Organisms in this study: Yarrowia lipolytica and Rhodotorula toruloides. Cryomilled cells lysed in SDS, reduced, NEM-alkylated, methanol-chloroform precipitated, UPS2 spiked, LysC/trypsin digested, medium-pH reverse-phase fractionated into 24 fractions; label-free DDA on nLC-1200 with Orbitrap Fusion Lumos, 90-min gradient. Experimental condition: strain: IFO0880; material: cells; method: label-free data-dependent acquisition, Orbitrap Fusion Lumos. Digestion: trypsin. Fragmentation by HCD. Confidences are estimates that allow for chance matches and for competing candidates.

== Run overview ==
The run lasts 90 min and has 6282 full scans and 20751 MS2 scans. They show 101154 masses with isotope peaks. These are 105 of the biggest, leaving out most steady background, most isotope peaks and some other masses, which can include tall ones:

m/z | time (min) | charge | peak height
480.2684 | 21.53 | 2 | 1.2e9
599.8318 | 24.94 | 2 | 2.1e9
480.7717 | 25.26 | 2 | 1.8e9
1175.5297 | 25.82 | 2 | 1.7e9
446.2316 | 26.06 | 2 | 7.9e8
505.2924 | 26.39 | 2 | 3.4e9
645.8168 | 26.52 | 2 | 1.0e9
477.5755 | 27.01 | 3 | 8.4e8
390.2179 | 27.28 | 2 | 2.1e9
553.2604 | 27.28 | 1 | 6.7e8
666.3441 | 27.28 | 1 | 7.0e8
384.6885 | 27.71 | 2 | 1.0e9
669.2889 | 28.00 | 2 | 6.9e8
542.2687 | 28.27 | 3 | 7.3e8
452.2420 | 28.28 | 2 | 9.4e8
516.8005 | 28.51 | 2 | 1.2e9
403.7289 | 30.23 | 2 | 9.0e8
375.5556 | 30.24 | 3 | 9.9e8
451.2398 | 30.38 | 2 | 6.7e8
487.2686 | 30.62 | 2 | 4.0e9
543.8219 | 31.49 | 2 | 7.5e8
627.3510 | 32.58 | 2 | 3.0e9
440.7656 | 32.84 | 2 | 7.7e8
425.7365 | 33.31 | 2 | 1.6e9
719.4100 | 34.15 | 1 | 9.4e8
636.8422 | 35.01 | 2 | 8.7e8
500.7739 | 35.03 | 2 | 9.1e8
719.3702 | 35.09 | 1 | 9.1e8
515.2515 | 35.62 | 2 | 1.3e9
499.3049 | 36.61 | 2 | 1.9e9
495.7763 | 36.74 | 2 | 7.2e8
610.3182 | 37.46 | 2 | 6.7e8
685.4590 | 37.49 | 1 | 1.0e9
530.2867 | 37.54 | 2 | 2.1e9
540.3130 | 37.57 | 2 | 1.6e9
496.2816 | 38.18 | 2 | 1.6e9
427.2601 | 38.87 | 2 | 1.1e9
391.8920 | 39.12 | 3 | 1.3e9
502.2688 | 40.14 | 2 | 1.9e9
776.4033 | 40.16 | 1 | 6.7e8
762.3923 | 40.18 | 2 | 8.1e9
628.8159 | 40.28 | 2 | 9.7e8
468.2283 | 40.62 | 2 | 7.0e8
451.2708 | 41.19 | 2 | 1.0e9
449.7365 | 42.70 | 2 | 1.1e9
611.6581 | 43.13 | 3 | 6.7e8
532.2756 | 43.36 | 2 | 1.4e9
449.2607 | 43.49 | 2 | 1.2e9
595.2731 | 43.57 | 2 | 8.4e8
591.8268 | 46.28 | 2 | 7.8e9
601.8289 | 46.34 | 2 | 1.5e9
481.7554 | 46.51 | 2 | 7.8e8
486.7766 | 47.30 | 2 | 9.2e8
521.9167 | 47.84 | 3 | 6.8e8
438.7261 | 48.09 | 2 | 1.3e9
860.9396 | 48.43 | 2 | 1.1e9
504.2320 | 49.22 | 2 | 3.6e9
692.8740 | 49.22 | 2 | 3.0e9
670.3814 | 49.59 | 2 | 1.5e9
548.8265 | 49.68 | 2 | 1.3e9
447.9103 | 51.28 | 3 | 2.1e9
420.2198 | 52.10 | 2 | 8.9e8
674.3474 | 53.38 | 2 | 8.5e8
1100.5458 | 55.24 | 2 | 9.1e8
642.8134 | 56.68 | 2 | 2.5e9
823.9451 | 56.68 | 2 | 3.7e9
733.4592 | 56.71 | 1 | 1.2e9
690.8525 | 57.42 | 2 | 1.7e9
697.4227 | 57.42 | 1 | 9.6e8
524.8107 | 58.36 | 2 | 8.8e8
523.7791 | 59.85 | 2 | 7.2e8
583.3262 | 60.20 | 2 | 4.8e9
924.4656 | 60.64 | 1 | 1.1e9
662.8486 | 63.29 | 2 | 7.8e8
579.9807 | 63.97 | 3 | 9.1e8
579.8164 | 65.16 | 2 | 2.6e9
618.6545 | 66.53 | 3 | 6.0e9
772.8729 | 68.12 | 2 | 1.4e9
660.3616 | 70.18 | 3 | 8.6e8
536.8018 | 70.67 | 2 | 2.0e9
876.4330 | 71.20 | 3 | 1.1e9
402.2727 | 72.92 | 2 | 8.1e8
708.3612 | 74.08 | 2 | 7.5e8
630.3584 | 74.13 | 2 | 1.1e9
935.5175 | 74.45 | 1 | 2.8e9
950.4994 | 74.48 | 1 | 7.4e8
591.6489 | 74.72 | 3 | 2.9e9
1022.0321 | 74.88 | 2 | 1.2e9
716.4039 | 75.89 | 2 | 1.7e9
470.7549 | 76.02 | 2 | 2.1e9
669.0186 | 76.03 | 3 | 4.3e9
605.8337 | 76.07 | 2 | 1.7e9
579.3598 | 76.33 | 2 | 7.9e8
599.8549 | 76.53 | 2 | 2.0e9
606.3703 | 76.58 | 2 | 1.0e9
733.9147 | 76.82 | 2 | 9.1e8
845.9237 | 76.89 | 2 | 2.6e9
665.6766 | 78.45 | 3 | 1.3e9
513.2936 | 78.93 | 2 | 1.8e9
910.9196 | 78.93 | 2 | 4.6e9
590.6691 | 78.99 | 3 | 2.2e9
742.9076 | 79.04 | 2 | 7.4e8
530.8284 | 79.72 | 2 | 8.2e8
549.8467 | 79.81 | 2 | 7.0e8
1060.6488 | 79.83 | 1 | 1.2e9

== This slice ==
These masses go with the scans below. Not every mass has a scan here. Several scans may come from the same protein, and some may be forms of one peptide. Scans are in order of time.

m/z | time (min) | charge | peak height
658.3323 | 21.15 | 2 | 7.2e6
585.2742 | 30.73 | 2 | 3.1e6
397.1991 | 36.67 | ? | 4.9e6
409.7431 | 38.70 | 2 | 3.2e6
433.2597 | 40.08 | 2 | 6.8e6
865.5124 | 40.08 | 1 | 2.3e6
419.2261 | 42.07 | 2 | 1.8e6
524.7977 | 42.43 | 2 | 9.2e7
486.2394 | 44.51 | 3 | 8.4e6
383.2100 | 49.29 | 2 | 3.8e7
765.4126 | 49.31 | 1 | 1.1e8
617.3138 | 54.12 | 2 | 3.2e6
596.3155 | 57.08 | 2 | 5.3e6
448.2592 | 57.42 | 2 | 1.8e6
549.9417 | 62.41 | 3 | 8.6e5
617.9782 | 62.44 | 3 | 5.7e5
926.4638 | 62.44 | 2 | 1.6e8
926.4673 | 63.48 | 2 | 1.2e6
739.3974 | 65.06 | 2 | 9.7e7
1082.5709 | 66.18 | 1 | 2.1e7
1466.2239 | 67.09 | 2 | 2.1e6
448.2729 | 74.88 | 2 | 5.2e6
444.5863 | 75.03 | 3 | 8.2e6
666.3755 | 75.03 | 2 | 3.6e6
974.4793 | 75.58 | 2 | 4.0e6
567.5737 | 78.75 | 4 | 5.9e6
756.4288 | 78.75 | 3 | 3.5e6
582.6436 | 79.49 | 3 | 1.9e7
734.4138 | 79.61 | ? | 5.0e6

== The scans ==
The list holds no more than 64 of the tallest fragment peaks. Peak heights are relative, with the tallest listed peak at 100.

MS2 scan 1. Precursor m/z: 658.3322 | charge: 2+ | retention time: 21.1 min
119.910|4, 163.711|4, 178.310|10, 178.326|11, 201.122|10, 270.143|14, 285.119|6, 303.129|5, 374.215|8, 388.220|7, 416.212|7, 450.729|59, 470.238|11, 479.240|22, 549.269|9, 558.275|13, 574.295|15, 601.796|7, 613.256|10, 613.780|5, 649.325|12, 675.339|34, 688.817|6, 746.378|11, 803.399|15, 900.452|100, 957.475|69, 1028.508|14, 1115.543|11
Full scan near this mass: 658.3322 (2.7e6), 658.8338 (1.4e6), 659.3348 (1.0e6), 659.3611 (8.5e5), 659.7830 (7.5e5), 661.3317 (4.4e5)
Peak assignments:
y3: 374.215
y5: 574.295
y6: 675.339
y7: 746.378
y8: 803.399
y9: 900.452
y9++: 450.729
y10: 957.475
y10++: 479.240
y11: 1028.508
y12: 1115.543
y12++: 558.275
y13++: 601.796
b2: 201.122
b5: 416.212
y10-H2O++: 470.238
y12-H2O++: 549.269
b3-H2O: 270.143
a5: 388.220
precursor-H2O++: 649.325
int SSAG: 303.129
Rank 1: LSSAGPGATAEAQR [0.99]
Source protein: Anaphase-promoting complex subunit 5 (FGENESH: predicted gene_3.402, A0A0K3CC12)

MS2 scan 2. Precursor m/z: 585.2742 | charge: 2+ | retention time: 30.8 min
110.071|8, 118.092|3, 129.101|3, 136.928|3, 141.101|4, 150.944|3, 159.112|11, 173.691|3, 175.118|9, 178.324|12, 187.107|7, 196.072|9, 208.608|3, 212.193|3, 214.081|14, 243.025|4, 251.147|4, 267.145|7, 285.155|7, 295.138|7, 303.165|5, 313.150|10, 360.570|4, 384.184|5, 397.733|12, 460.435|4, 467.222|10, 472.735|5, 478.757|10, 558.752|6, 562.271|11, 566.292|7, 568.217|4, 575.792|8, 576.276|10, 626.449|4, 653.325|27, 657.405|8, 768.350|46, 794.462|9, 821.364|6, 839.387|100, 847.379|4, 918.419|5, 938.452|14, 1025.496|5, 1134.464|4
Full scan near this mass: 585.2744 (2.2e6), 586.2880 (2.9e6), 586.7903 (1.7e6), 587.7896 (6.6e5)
Peak assignments:
y1: 175.118
y3: 467.222
y4: 566.292
y5: 653.325
y6: 768.350
y7: 839.387
y8: 938.452
y9: 1025.496
y7-H2O: 821.364
b3-H2O: 214.081
b4-H2O: 313.150
b5-H2O: 384.184
precursor-H2O++: 576.276
int SV-CO: 159.112
int SV: 187.107
Rank 1: GSSVADSVYER [0.99]
Source protein: Uncharacterized protein (AAT19DRAFT_9280, A0A2T0AJQ0)

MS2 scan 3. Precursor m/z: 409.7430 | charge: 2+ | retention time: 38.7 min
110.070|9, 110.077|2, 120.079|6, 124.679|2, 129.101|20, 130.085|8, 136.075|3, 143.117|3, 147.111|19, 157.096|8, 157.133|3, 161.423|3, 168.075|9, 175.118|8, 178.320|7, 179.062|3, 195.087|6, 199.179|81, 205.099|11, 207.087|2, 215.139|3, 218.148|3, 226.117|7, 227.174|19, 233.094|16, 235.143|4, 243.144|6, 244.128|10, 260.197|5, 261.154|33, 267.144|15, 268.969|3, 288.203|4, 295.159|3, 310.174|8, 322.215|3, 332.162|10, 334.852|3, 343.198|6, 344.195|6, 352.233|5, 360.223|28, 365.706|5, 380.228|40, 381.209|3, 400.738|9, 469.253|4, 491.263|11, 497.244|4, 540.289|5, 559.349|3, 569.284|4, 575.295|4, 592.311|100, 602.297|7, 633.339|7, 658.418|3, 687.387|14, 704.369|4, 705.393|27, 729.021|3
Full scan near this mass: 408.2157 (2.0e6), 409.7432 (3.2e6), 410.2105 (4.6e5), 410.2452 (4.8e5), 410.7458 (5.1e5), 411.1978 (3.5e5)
Peak assignments:
y1: 147.111
y2: 261.154
y3: 360.223
y4: 491.263
y5: 592.311
y6: 705.393
b2: 227.174
y1-H2O: 129.101
y1-NH3: 130.085
y2-H2O: 243.144
y2-NH3: 244.128
y3-NH3: 343.198
y6-H2O: 687.387
y6-H2O++: 344.195
a2: 199.179
precursor-H2O++: 400.738
int TM-CO: 205.099
int LT: 215.139
int TM: 233.094
int TMV: 332.162
Rank 1: LLTMVNK [0.95]
Source protein: histidine kinase (FGENESH: predicted gene_3.209, A0A0K3CB90)

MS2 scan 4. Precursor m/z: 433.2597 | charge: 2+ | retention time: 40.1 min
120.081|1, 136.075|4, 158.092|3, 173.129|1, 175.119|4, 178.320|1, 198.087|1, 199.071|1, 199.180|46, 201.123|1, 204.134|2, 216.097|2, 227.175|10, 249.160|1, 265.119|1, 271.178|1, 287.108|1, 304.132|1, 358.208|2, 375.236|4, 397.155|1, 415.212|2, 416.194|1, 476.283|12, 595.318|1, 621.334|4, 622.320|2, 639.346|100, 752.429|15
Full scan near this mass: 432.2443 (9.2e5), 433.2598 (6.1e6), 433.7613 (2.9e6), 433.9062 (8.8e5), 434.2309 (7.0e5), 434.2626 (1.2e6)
Peak assignments:
y1: 175.119
y3: 375.236
y4: 476.283
y5: 639.346
y6: 752.429
b2: 227.175
y1-NH3: 158.092
y2-NH3: 271.178
y3-NH3: 358.208
y5-H2O: 621.334
y5-NH3: 622.320
a2: 199.180
int SI-CO: 173.129
int SI: 201.123
int YT: 265.119
Imm-Y: 136.075
Rank 1: IIYTSIR [0.95]
Source protein: Mitochondrial escape protein 2 (FGENESH: predicted gene_4.71, A0A0K3C9K6)

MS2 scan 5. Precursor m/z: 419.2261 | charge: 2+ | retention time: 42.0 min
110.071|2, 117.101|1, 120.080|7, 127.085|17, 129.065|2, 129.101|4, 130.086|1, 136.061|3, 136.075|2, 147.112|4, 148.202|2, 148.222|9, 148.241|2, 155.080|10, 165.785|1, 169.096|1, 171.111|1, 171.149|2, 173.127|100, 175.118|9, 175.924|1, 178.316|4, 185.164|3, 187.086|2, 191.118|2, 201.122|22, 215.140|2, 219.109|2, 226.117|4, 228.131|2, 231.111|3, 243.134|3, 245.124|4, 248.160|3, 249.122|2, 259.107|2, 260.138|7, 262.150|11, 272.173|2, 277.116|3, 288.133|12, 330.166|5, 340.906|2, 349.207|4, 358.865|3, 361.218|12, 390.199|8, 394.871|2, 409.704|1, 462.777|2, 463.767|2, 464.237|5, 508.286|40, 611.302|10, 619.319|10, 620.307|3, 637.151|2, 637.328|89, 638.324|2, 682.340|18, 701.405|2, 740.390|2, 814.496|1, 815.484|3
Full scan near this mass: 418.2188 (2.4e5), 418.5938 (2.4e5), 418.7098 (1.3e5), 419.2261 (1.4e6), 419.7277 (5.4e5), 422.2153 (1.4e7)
Peak assignments:
y1: 175.118
y2: 262.150
y3: 361.218
y4: 508.286
y5: 637.328
b2: 201.122
b3: 330.166
y2-NH3: 245.124
y5-H2O: 619.319
y5-NH3: 620.307
a2: 173.127
int LE-CO: 215.140
int LE: 243.134
int EF-CO: 249.122
int EF-H2O: 259.107
int EF: 277.116
int LEF: 390.199
Imm-F: 120.080
Rank 1: SLEFVSR [0.80]
Source protein: BY PROTMAP: gi|472584345|gb|EMS21939.1| prenylcysteine oxidase [Rhodosporidium toruloides NP11] gi|647395322|emb|CDR36643.1| RHTO0S02e04918g1_1 [Rhodosporidium toruloides] (FGENESH: predicted gene_8.341, A0A0K3CJD9), if the peptide is right

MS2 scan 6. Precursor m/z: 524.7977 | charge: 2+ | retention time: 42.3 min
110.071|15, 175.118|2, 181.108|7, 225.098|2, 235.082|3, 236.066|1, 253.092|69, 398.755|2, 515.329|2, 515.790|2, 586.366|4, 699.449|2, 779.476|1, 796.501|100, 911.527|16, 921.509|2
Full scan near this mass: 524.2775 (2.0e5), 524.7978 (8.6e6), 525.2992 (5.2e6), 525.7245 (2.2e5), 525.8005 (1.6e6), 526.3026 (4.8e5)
Peak assignments:
y1: 175.118
y4: 515.329
y5: 586.366
y6: 699.449
y7: 796.501
y7++: 398.755
y8: 911.527
b2: 253.092
y7-NH3: 779.476
b2-H2O: 235.082
a2: 225.098
precursor-H2O++: 515.790
Imm-H: 110.071
Rank 1: HDPLAVQLR [0.99]
Source protein: RHTO0S16e00210g1_1 (RHTO0S_16e00210g, A0A061BJF0)

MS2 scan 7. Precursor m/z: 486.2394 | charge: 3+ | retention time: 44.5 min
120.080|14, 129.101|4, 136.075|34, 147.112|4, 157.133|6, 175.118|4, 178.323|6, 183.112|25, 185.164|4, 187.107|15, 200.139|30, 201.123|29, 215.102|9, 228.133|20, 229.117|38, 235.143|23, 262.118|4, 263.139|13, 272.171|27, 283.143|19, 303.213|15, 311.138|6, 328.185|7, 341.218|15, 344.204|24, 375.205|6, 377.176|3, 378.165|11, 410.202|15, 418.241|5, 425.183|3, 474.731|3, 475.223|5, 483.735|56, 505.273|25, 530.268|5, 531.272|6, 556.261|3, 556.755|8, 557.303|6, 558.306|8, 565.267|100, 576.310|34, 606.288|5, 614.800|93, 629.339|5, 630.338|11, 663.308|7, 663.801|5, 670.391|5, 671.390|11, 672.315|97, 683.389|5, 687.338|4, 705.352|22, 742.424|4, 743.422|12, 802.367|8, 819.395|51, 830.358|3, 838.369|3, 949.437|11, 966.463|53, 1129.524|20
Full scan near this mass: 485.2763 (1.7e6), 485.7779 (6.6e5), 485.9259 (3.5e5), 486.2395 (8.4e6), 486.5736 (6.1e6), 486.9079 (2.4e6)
Peak assignments:
y1: 147.112
y2: 303.213
y3: 418.241
y4: 505.273
y5: 576.310
y6: 705.352
y7: 819.395
y7++: 410.202
y8: 966.463
y8++: 483.735
y9: 1129.524
y9++: 565.267
y10++: 614.800
y11++: 672.315
b2: 229.117
b3: 328.185
y1-H2O: 129.101
y6-H2O: 687.338
y7-NH3: 802.367
y8-NH3: 949.437
y8-H2O++: 474.731
y8-NH3++: 475.223
y9-H2O++: 556.261
y9-NH3++: 556.755
y10-NH3++: 606.288
y11-H2O++: 663.308
y11-NH3++: 663.801
a2: 201.123
int DV-CO: 187.107
int DV: 215.102
int VY-CO: 235.143
int FN: 262.118
int VY: 263.139
int YF-CO: 283.143
int YF: 311.138
int DVY: 378.165
int YFN: 425.183
Imm-F: 120.080
Imm-Y: 136.075
Rank 1: LDVYFNEASDRK [0.99]
Source protein: Tubulin beta chain (AAT19DRAFT_12261, A0A2T0AFR5)

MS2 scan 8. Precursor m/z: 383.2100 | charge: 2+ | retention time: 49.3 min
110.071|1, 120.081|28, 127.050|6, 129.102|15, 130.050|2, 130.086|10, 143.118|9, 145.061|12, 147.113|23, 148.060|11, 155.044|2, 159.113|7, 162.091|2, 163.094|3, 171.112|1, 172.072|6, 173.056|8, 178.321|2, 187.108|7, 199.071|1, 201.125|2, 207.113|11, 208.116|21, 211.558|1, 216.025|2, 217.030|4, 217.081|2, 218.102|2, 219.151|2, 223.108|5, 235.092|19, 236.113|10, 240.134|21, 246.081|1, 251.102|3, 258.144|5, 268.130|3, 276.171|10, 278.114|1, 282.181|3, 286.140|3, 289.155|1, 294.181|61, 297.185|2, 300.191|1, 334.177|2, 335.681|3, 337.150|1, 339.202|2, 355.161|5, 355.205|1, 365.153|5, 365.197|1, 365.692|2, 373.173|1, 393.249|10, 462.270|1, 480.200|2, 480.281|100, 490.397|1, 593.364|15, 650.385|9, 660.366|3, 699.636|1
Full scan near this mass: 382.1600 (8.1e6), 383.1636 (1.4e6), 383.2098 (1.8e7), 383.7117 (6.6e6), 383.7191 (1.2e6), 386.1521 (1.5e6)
Peak assignments:
y1: 147.113
y2: 294.181
y3: 393.249
y4: 480.281
y5: 593.364
y5++: 297.185
y6: 650.385
b2: 173.056
b3: 286.140
b4: 373.173
y1-H2O: 129.102
y1-NH3: 130.086
y2-H2O: 276.171
y4-H2O: 462.270
b2-H2O: 155.044
b3-H2O: 268.130
b4-H2O: 355.161
a2: 145.061
a3: 258.144
int GI-CO: 143.118
int SV-CO: 159.113
int GI: 171.112
int SV: 187.108
int IS: 201.125
int ISV-H2O: 282.181
int ISV: 300.191
int SVF: 334.177
Imm-F: 120.081
Rank 1: DGISVFK [0.95]
Source protein: Sidoreflexin (AAT19DRAFT_16278, A0A2T0A692)

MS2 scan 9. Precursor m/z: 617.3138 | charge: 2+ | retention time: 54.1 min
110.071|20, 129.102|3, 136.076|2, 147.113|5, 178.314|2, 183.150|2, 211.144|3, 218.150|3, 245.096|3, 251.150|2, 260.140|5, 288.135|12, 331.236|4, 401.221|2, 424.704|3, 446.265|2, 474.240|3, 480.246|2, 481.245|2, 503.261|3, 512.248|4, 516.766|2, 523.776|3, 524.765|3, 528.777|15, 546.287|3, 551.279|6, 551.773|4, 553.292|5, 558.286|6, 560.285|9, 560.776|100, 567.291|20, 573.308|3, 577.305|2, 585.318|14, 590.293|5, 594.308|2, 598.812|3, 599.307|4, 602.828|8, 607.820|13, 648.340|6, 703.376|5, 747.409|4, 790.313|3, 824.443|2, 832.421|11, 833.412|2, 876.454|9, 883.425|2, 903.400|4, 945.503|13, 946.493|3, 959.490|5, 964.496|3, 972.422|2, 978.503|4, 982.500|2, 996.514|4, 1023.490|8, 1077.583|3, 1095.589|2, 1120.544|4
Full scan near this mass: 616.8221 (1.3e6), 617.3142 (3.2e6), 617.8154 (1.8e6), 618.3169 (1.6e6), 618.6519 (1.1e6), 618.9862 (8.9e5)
Peak assignments:
y1: 147.113
y2: 218.150
y3: 331.236
y4: 446.265
y5: 577.305
y6: 648.340
y7: 747.409
y8: 876.454
y9: 1023.490
y9++: 512.248
y10: 1120.544
y10++: 560.776
b2: 211.144
b8: 903.400
y1-H2O: 129.102
y9-CH4SO: 959.490
y9-CH4SO++: 480.246
y10-CH4SO++: 528.777
y10-H2O++: 551.773
a2: 183.150
precursor-CH4SO++: 585.318
int PM(ox): 245.096
Rank 1: IPM(ox)EVAMDLAK [0.99]
Source protein: von Willebrand factor, type A domain containing protein (Rt10032_c15g5517, A0A511KMA4)

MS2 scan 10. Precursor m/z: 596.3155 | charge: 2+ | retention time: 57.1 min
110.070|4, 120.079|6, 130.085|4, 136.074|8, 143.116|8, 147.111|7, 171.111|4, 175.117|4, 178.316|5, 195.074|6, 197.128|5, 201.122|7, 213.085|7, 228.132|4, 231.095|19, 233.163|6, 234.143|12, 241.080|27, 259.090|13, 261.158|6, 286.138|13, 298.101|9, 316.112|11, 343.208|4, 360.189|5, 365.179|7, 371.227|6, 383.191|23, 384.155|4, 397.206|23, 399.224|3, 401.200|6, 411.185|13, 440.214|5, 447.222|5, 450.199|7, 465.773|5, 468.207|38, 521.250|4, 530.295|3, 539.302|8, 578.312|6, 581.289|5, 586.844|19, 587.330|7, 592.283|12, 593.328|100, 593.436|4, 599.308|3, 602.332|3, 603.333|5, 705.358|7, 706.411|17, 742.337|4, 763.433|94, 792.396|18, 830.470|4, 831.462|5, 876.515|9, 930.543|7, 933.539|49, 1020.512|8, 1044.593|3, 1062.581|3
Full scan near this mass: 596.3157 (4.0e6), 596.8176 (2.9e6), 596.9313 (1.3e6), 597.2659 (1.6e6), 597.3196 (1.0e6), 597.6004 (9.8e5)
Peak assignments:
y1: 147.111
y2: 234.143
y3: 397.206
y5: 593.328
y6: 706.411
y7: 763.433
y8: 876.515
y9: 933.539
y10: 1062.581
b2: 259.090
b3: 316.112
b6: 599.308
y1-NH3: 130.085
b2-H2O: 241.080
b3-H2O: 298.101
b4-H2O: 411.185
b5-H2O: 468.207
b6-H2O: 581.289
a2: 231.095
int GL-CO: 143.116
int GL: 171.111
int PV: 197.128
int GLG: 228.132
int PVY: 360.189
int PVYS: 447.222
Imm-Y: 136.074
Rank 1: EEGLGLPVYSK [0.99]
Source protein: Uncharacterized protein (AAT19DRAFT_9280, A0A2T0AJQ0)

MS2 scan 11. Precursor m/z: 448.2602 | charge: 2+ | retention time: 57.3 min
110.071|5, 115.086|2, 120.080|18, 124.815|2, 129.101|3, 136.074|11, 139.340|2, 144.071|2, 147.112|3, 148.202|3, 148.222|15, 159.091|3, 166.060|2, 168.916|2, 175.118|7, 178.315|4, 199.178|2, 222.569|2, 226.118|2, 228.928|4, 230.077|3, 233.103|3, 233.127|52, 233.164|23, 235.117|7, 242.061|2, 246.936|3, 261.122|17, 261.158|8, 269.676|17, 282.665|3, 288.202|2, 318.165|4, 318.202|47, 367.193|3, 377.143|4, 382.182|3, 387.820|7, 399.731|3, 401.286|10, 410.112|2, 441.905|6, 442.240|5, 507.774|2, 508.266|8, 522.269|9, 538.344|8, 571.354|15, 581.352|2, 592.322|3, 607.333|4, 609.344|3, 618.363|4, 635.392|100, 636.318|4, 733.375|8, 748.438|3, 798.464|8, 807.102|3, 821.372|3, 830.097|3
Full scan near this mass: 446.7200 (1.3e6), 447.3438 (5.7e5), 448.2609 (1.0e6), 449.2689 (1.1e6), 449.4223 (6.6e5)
Peak assignments: no ion series assigned
Rank 1: unknown

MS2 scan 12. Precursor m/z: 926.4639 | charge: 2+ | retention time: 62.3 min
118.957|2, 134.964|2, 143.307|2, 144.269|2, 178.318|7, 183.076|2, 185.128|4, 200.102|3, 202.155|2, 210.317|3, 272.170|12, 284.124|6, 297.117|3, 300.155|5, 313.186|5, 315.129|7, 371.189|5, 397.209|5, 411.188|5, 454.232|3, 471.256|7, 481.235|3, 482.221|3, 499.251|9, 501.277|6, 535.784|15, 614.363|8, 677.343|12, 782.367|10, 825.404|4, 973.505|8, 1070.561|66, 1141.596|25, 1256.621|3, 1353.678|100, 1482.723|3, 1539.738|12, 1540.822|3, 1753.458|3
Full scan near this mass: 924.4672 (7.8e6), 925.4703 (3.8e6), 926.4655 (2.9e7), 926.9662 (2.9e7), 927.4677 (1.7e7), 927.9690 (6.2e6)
Peak assignments:
y2: 272.170
y4: 501.277
y5: 614.363
y8: 973.505
y9: 1070.561
y9++: 535.784
y10: 1141.596
y11: 1256.621
y12: 1353.678
y12++: 677.343
y13: 1482.723
y14: 1539.738
b2: 185.128
b3: 313.186
b5: 499.251
b8: 782.367
y15-H2O++: 825.404
b5-H2O: 481.235
b5-NH3: 482.221
a5: 471.256
int AQ: 200.102
int GEP: 284.124
int QGE-H2O: 297.117
int QGE: 315.129
Rank 1: LAQGEPDAPPFDITQPR [0.99]
Source protein: Sidoreflexin (AAT19DRAFT_16278, A0A2T0A692)

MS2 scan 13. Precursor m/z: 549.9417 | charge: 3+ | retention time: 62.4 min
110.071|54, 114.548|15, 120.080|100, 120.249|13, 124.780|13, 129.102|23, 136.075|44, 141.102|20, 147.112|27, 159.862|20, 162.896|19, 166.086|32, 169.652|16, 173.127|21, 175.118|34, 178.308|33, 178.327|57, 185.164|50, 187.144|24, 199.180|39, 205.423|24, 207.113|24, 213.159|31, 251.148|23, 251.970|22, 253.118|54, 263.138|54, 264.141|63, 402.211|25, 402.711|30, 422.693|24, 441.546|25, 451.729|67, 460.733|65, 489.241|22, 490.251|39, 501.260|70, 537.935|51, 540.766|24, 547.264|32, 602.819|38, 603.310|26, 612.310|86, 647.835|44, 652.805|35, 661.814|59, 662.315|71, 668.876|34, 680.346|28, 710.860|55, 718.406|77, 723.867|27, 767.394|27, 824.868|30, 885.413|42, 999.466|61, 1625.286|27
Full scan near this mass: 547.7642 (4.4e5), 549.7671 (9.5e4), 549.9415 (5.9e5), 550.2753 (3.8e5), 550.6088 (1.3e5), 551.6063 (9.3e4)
Peak assignments: no ion series assigned
Rank 1: unassigned

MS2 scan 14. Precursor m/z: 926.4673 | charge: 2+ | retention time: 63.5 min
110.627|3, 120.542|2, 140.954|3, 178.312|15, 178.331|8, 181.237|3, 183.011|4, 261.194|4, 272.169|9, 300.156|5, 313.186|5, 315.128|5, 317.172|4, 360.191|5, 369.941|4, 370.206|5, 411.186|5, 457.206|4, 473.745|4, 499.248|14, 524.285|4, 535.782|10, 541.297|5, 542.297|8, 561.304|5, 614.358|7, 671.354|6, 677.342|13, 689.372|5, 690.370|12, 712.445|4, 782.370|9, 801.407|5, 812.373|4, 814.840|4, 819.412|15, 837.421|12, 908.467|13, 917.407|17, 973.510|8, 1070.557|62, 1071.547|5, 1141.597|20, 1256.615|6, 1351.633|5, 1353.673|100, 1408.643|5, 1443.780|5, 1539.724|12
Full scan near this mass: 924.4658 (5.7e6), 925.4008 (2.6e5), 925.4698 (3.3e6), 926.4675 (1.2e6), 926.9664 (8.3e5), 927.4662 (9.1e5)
The same precursor as scan 12. Recurring here: that scan's y8, y9, y9++, y10, y11, y12, y12++ and y14.
Peak assignments:
y2: 272.169
y5: 614.358
y8: 973.510
y9: 1070.557
y9++: 535.782
y10: 1141.597
y11: 1256.615
y12: 1353.673
y12++: 677.342
y14: 1539.724
b3: 313.186
b4: 370.206
b5: 499.248
b8: 782.370
b13: 1351.633
int QGE: 315.128
int PPFD: 457.206
Rank 1: LAQGEPDAPPFDITQPR [0.99]
Source protein: Sidoreflexin (AAT19DRAFT_16278, A0A2T0A692)

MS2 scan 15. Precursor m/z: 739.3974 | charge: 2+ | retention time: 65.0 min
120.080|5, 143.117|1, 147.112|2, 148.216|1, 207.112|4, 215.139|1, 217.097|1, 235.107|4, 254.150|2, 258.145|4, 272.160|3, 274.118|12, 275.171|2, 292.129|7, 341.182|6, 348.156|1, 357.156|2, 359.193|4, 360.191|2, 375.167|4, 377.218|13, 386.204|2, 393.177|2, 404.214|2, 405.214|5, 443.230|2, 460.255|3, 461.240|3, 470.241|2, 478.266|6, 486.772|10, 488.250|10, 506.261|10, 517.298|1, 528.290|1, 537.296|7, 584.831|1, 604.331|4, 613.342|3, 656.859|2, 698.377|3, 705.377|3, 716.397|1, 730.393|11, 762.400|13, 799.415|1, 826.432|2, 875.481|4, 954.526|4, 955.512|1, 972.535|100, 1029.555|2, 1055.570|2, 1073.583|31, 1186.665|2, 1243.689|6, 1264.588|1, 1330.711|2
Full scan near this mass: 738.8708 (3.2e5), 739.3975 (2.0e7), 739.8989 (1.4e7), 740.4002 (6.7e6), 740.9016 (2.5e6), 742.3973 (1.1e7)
Peak assignments:
y1: 147.112
y2: 275.171
y3: 404.214
y4: 517.298
y5: 604.331
y6: 705.377
y7: 762.400
y8: 875.481
y9: 972.535
y9++: 486.772
y10: 1073.583
y10++: 537.296
y11: 1186.665
y12: 1243.689
y13: 1330.711
b2: 235.107
b3: 292.129
b4: 405.214
b5: 506.261
b7: 716.397
y2-NH3: 258.145
y3-H2O: 386.204
y9-H2O: 954.526
y9-NH3: 955.512
y10-H2O: 1055.570
y10-H2O++: 528.290
y11-H2O++: 584.831
y12-H2O++: 613.342
y13-H2O++: 656.859
b2-H2O: 217.097
b3-H2O: 274.118
b5-H2O: 488.250
a2: 207.112
a4: 377.218
a5: 478.266
precursor-H2O++: 730.393
int LT: 215.139
int GLT-H2O: 254.150
int GLT: 272.160
int SGLT: 359.193
Imm-F: 120.080
Rank 1: FSGLTPLGTSLEQK [0.99]
Source protein: von Willebrand factor, type A domain containing protein (Rt10032_c15g5517, A0A511KMA4)

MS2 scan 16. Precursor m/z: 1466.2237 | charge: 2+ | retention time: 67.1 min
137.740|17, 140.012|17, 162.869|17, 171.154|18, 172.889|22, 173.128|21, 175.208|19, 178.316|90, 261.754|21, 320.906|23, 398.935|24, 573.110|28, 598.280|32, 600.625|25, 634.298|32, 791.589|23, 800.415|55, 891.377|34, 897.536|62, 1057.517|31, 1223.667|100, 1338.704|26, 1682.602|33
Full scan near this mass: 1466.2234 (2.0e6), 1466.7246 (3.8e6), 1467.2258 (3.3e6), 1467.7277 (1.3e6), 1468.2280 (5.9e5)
Peak assignments:
y8: 897.536
y11: 1223.667
y12: 1338.704
y21++: 1057.517
b7: 634.298
b9-H2O: 800.415
Rank 1: SSTSSALLAPSTSSSSAADPNDPQLVLEAK [0.60]
Source protein: BY PROTMAP: gi|647394255|emb|CDR35483.1| RHTO0S01e00254g1_1 [Rhodosporidium toruloides] (FGENESH: predicted gene_10.335, A0A0K3CLQ3), if the peptide is right

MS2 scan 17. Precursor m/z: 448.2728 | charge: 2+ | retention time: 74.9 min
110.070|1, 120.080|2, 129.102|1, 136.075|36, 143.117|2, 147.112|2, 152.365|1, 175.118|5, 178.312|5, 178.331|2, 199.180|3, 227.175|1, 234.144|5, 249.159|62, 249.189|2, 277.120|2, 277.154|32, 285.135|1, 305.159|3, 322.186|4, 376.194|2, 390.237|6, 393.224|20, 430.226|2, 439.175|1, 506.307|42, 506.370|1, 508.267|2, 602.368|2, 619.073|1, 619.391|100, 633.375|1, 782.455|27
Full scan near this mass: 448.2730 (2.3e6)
Peak assignments:
y1: 175.118
y2: 322.186
y3: 393.224
y4: 506.307
y5: 619.391
y6: 782.455
b2: 277.154
b3: 390.237
y2-NH3: 305.159
y3-NH3: 376.194
y5-NH3: 602.368
a2: 249.159
int LL-CO: 199.180
int LL: 227.175
Imm-F: 120.080
Imm-Y: 136.075
Rank 1: LYLLAFR [0.99]
Source protein: BY PROTMAP: gi|647394255|emb|CDR35483.1| RHTO0S01e00254g1_1 [Rhodosporidium toruloides] (FGENESH: predicted gene_10.335, A0A0K3CLQ3)

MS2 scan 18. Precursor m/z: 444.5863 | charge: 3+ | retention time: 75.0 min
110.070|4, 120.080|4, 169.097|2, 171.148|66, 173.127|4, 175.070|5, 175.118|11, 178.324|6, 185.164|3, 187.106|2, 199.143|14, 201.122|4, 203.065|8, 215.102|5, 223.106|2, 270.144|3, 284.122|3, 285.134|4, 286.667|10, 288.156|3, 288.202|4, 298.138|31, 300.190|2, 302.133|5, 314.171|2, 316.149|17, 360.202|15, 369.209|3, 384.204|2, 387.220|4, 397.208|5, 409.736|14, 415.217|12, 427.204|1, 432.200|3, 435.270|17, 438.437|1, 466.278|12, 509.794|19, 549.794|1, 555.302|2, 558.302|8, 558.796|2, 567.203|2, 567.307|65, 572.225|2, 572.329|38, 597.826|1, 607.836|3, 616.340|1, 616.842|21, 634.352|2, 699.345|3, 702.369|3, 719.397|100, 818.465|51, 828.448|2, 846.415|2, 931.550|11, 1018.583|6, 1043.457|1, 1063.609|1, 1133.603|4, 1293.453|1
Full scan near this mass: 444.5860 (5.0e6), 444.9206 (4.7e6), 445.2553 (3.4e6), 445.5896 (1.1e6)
Peak assignments:
y1: 175.118
y2: 288.202
y3: 435.270
y4: 572.329
y4++: 286.667
y5: 719.397
y5++: 360.202
y6: 818.465
y6++: 409.736
y7: 931.550
y7++: 466.278
y8: 1018.583
y8++: 509.794
y9: 1133.603
y9++: 567.307
y10++: 616.842
b2: 199.143
b3: 314.171
y4-NH3: 555.302
y5-NH3: 702.369
y9-H2O++: 558.302
y9-NH3++: 558.796
y10-H2O++: 607.836
a2: 171.148
int SL-CO: 173.127
int DS-CO: 175.070
int VD-CO: 187.106
int SL: 201.122
int DS: 203.065
int VD: 215.102
int VDS-H2O: 284.122
int FH: 285.134
int DSL-H2O: 298.138
int SLV: 300.190
int VDS: 302.133
int DSL: 316.149
int VFH: 384.204
int VDSL: 415.217
int FHF: 432.200
Imm-H: 110.070
Imm-F: 120.080
Rank 1: VVDSLVFHFIR [0.99]
Source protein: RHTO0S16e00210g1_1 (RHTO0S_16e00210g, A0A061BJF0)

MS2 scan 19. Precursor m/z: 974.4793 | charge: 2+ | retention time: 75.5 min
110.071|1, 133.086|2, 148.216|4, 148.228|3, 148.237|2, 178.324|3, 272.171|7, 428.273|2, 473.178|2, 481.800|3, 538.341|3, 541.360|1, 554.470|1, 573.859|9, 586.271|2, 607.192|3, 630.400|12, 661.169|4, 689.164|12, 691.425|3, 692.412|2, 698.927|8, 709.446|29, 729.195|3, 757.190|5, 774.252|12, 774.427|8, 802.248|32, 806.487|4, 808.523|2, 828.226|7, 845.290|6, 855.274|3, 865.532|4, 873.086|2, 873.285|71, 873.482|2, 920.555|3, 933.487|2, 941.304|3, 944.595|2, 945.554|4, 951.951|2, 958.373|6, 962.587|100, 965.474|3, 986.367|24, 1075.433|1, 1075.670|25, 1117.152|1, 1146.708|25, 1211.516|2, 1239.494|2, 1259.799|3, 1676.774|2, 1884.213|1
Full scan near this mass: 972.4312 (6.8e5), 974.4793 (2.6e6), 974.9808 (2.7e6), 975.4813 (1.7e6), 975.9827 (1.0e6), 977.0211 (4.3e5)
Peak assignments:
y2: 272.171
y3: 428.273
y4: 541.360
y6: 709.446
y7: 808.523
y8: 865.532
y9: 962.587
y9++: 481.800
y10: 1075.670
y10++: 538.341
y11: 1146.708
y11++: 573.859
y12: 1259.799
y12++: 630.400
y13++: 698.927
b5: 689.164
b6: 802.248
b7: 873.285
b8: 986.367
b15: 1676.774
y6-NH3: 692.412
y9-NH3: 945.554
b7-H2O: 855.274
a5: 661.169
a6: 774.252
a7: 845.290
a8: 958.373
precursor-H2O++: 965.474
Imm-H: 110.071
Rank 1: C(triox)GDC(nem)HIALPGVPALRPR [0.85]
Source protein: 60S ribosomal protein l34 (FGENESH: predicted gene_1.465, A0A061AUV7)

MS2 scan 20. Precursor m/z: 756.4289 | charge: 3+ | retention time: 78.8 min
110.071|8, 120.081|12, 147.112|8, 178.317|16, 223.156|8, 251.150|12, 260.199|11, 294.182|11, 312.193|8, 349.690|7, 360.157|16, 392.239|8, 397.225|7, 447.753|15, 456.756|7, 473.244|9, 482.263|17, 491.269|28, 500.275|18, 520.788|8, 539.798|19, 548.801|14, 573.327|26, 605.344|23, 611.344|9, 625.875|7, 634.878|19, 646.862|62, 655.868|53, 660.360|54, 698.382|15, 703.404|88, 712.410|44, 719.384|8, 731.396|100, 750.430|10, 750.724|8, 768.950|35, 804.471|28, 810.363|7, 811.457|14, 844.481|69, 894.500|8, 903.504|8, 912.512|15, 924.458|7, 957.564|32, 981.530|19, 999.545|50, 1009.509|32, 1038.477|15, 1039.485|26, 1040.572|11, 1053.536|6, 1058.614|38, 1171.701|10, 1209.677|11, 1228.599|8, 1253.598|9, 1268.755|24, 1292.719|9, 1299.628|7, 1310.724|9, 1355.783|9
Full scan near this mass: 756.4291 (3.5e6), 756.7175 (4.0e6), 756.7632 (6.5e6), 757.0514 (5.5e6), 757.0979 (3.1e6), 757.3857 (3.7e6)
Peak assignments:
y1: 147.112
y2: 260.199
y5: 573.327
y6: 660.360
y7: 731.396
y8: 844.481
y9: 957.564
y10: 1058.614
y11: 1171.701
y12: 1268.755
y12++: 634.878
y13: 1355.783
b5: 611.344
b6: 698.382
b6++: 349.690
b7: 811.457
b8: 912.512
b8++: 456.756
b9: 999.545
b9++: 500.275
b10++: 548.801
b11: 1209.677
b11++: 605.344
b12: 1310.724
b12++: 655.868
b13++: 712.410
b14++: 768.950
b15++: 804.471
y12-H2O++: 625.875
b2-NH3++: 120.081
b7-H2O++: 397.225
b8-H2O: 894.500
b8-H2O++: 447.753
b9-H2O: 981.530
b9-H2O++: 491.269
b10-H2O++: 539.798
b12-H2O: 1292.719
b12-H2O++: 646.862
b13-H2O++: 703.404
precursor-H2O+++: 750.430
int PLT-H2O: 294.182
int PLT: 312.193
Imm-H: 110.071
Rank 1: VRHFASITSPLTLLASPTDLK [0.99]
Source protein: Sidoreflexin (AAT19DRAFT_16278, A0A2T0A692)

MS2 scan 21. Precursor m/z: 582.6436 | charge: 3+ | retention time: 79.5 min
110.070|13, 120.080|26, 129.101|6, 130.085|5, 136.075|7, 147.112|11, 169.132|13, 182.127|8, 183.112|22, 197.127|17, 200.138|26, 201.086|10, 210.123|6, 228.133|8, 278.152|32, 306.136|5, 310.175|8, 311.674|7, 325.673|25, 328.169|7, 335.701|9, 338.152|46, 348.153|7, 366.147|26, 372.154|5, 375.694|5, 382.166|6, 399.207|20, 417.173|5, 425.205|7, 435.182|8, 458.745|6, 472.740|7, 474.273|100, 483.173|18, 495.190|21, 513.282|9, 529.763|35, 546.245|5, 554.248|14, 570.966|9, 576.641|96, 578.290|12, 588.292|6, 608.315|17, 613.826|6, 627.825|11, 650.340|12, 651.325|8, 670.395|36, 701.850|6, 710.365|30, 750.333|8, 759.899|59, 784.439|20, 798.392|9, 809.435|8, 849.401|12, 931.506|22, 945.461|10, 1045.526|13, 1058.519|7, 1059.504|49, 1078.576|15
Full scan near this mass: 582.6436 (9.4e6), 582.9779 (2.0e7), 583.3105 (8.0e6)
Peak assignments:
y1: 147.112
y2: 278.152
y4: 474.273
y6: 670.395
y6++: 335.701
y7: 784.439
y8: 931.506
y9: 1078.576
y10++: 608.315
y12++: 710.365
y13++: 759.899
y14++: 809.435
b2: 228.133
y1-H2O: 129.101
y1-NH3: 130.085
y12-NH3++: 701.850
b2-H2O: 210.123
b3-NH3: 310.175
b5-H2O: 513.282
b6-H2O: 650.340
b6-NH3: 651.325
b6-H2O++: 325.673
b7-NH3: 798.392
b7-H2O++: 399.207
b8-NH3: 945.461
b8-H2O++: 472.740
b9-H2O: 1058.519
b9-NH3: 1059.504
b9-H2O++: 529.763
b10-H2O++: 578.290
b11-H2O++: 627.825
a2: 200.138
precursor-H2O+++: 576.641
int PV-CO: 169.132
int PV: 197.127
int PVM: 328.169
int HFFN: 546.245
Imm-H: 110.070
Imm-F: 120.080
Rank 1: QVVGFHFFNPVPVMK [0.99]
Source protein: BY PROTMAP: gi|647398626|emb|CDR42699.1| RHTO0S07e03092g1_1 [Rhodosporidium toruloides] (FGENESH: predicted gene_7.73, A0A0K3CGW7)

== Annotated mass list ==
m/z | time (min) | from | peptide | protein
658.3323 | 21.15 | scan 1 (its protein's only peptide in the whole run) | LSSAGPGATAEAQR | Anaphase-promoting complex subunit 5 (A0A0K3CC12) (rests on one peptide)
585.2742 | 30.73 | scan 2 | GSSVADSVYER | Uncharacterized protein (A0A2T0AJQ0)
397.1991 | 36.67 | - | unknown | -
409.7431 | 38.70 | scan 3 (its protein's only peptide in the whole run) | LLTMVNK | histidine kinase (A0A0K3CB90) (rests on one peptide)
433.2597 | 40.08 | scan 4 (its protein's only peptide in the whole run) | IIYTSIR | Mitochondrial escape protein 2 (A0A0K3C9K6) (rests on one peptide)
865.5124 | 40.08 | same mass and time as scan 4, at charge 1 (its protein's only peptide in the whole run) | IIYTSIR | Mitochondrial escape protein 2 (A0A0K3C9K6) (rests on one peptide)
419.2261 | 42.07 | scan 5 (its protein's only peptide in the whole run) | SLEFVSR (uncertain) | BY PROTMAP: gi|472584345|gb|EMS21939.1| prenylcysteine oxidase [Rhodosporidium toruloides NP11] gi|647395322|emb|CDR36643.1| RHTO0S02e04918g1_1 [Rhodosporidium toruloides] (A0A0K3CJD9), if the peptide is right (rests on one peptide)
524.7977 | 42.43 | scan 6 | HDPLAVQLR | RHTO0S16e00210g1_1 (A0A061BJF0)
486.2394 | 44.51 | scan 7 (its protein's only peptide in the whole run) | LDVYFNEASDRK | Tubulin beta chain (A0A2T0AFR5) (rests on one peptide)
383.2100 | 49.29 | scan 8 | DGISVFK | Sidoreflexin (A0A2T0A692)
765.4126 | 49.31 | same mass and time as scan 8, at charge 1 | DGISVFK | Sidoreflexin (A0A2T0A692)
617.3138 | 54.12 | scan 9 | IPM(ox)EVAMDLAK | von Willebrand factor, type A domain containing protein (A0A511KMA4)
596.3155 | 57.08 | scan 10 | EEGLGLPVYSK | Uncharacterized protein (A0A2T0AJQ0)
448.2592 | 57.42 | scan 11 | unknown | -
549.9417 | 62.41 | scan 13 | unknown | -
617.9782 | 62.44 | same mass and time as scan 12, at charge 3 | LAQGEPDAPPFDITQPR | Sidoreflexin (A0A2T0A692)
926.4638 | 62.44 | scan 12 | LAQGEPDAPPFDITQPR | Sidoreflexin (A0A2T0A692)
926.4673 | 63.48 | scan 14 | LAQGEPDAPPFDITQPR | Sidoreflexin (A0A2T0A692)
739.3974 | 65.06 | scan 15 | FSGLTPLGTSLEQK | von Willebrand factor, type A domain containing protein (A0A511KMA4)
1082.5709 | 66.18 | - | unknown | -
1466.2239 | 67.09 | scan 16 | SSTSSALLAPSTSSSSAADPNDPQLVLEAK (uncertain) | BY PROTMAP: gi|647394255|emb|CDR35483.1| RHTO0S01e00254g1_1 [Rhodosporidium toruloides] (A0A0K3CLQ3), if the peptide is right
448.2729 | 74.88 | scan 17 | LYLLAFR | BY PROTMAP: gi|647394255|emb|CDR35483.1| RHTO0S01e00254g1_1 [Rhodosporidium toruloides] (A0A0K3CLQ3)
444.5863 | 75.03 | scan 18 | VVDSLVFHFIR | RHTO0S16e00210g1_1 (A0A061BJF0)
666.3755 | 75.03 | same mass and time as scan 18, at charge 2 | VVDSLVFHFIR | RHTO0S16e00210g1_1 (A0A061BJF0)
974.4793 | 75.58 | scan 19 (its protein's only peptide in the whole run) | C(triox)GDC(nem)HIALPGVPALRPR | 60S ribosomal protein l34 (A0A061AUV7) (rests on one peptide)
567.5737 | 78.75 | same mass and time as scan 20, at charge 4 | VRHFASITSPLTLLASPTDLK | Sidoreflexin (A0A2T0A692)
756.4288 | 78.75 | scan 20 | VRHFASITSPLTLLASPTDLK | Sidoreflexin (A0A2T0A692)
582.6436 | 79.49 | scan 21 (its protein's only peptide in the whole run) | QVVGFHFFNPVPVMK | BY PROTMAP: gi|647398626|emb|CDR42699.1| RHTO0S07e03092g1_1 [Rhodosporidium toruloides] (A0A0K3CGW7) (rests on one peptide)
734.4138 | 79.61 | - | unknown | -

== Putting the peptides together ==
- Scans 2 and 10: 2 peptides of Uncharacterized protein (AAT19DRAFT_9280, A0A2T0AJQ0). These scans cover residues 111-121 and 293-303 of its 380 residues.
- Scans 6 and 18: 2 peptides of RHTO0S16e00210g1_1 (RHTO0S_16e00210g, A0A061BJF0). These scans cover residues 15-23 and 352-362 of its 438 residues.
- Scans 8, 12, 14 and 20: 3 peptides of Sidoreflexin (AAT19DRAFT_16278, A0A2T0A692). These scans cover residues 10-26, 36-56 and 225-231 of its 348 residues.
- Scans 9 and 15: 2 peptides of von Willebrand factor, type A domain containing protein (Rt10032_c15g5517, A0A511KMA4). These scans cover residues 319-329 and 405-418 of its 556 residues.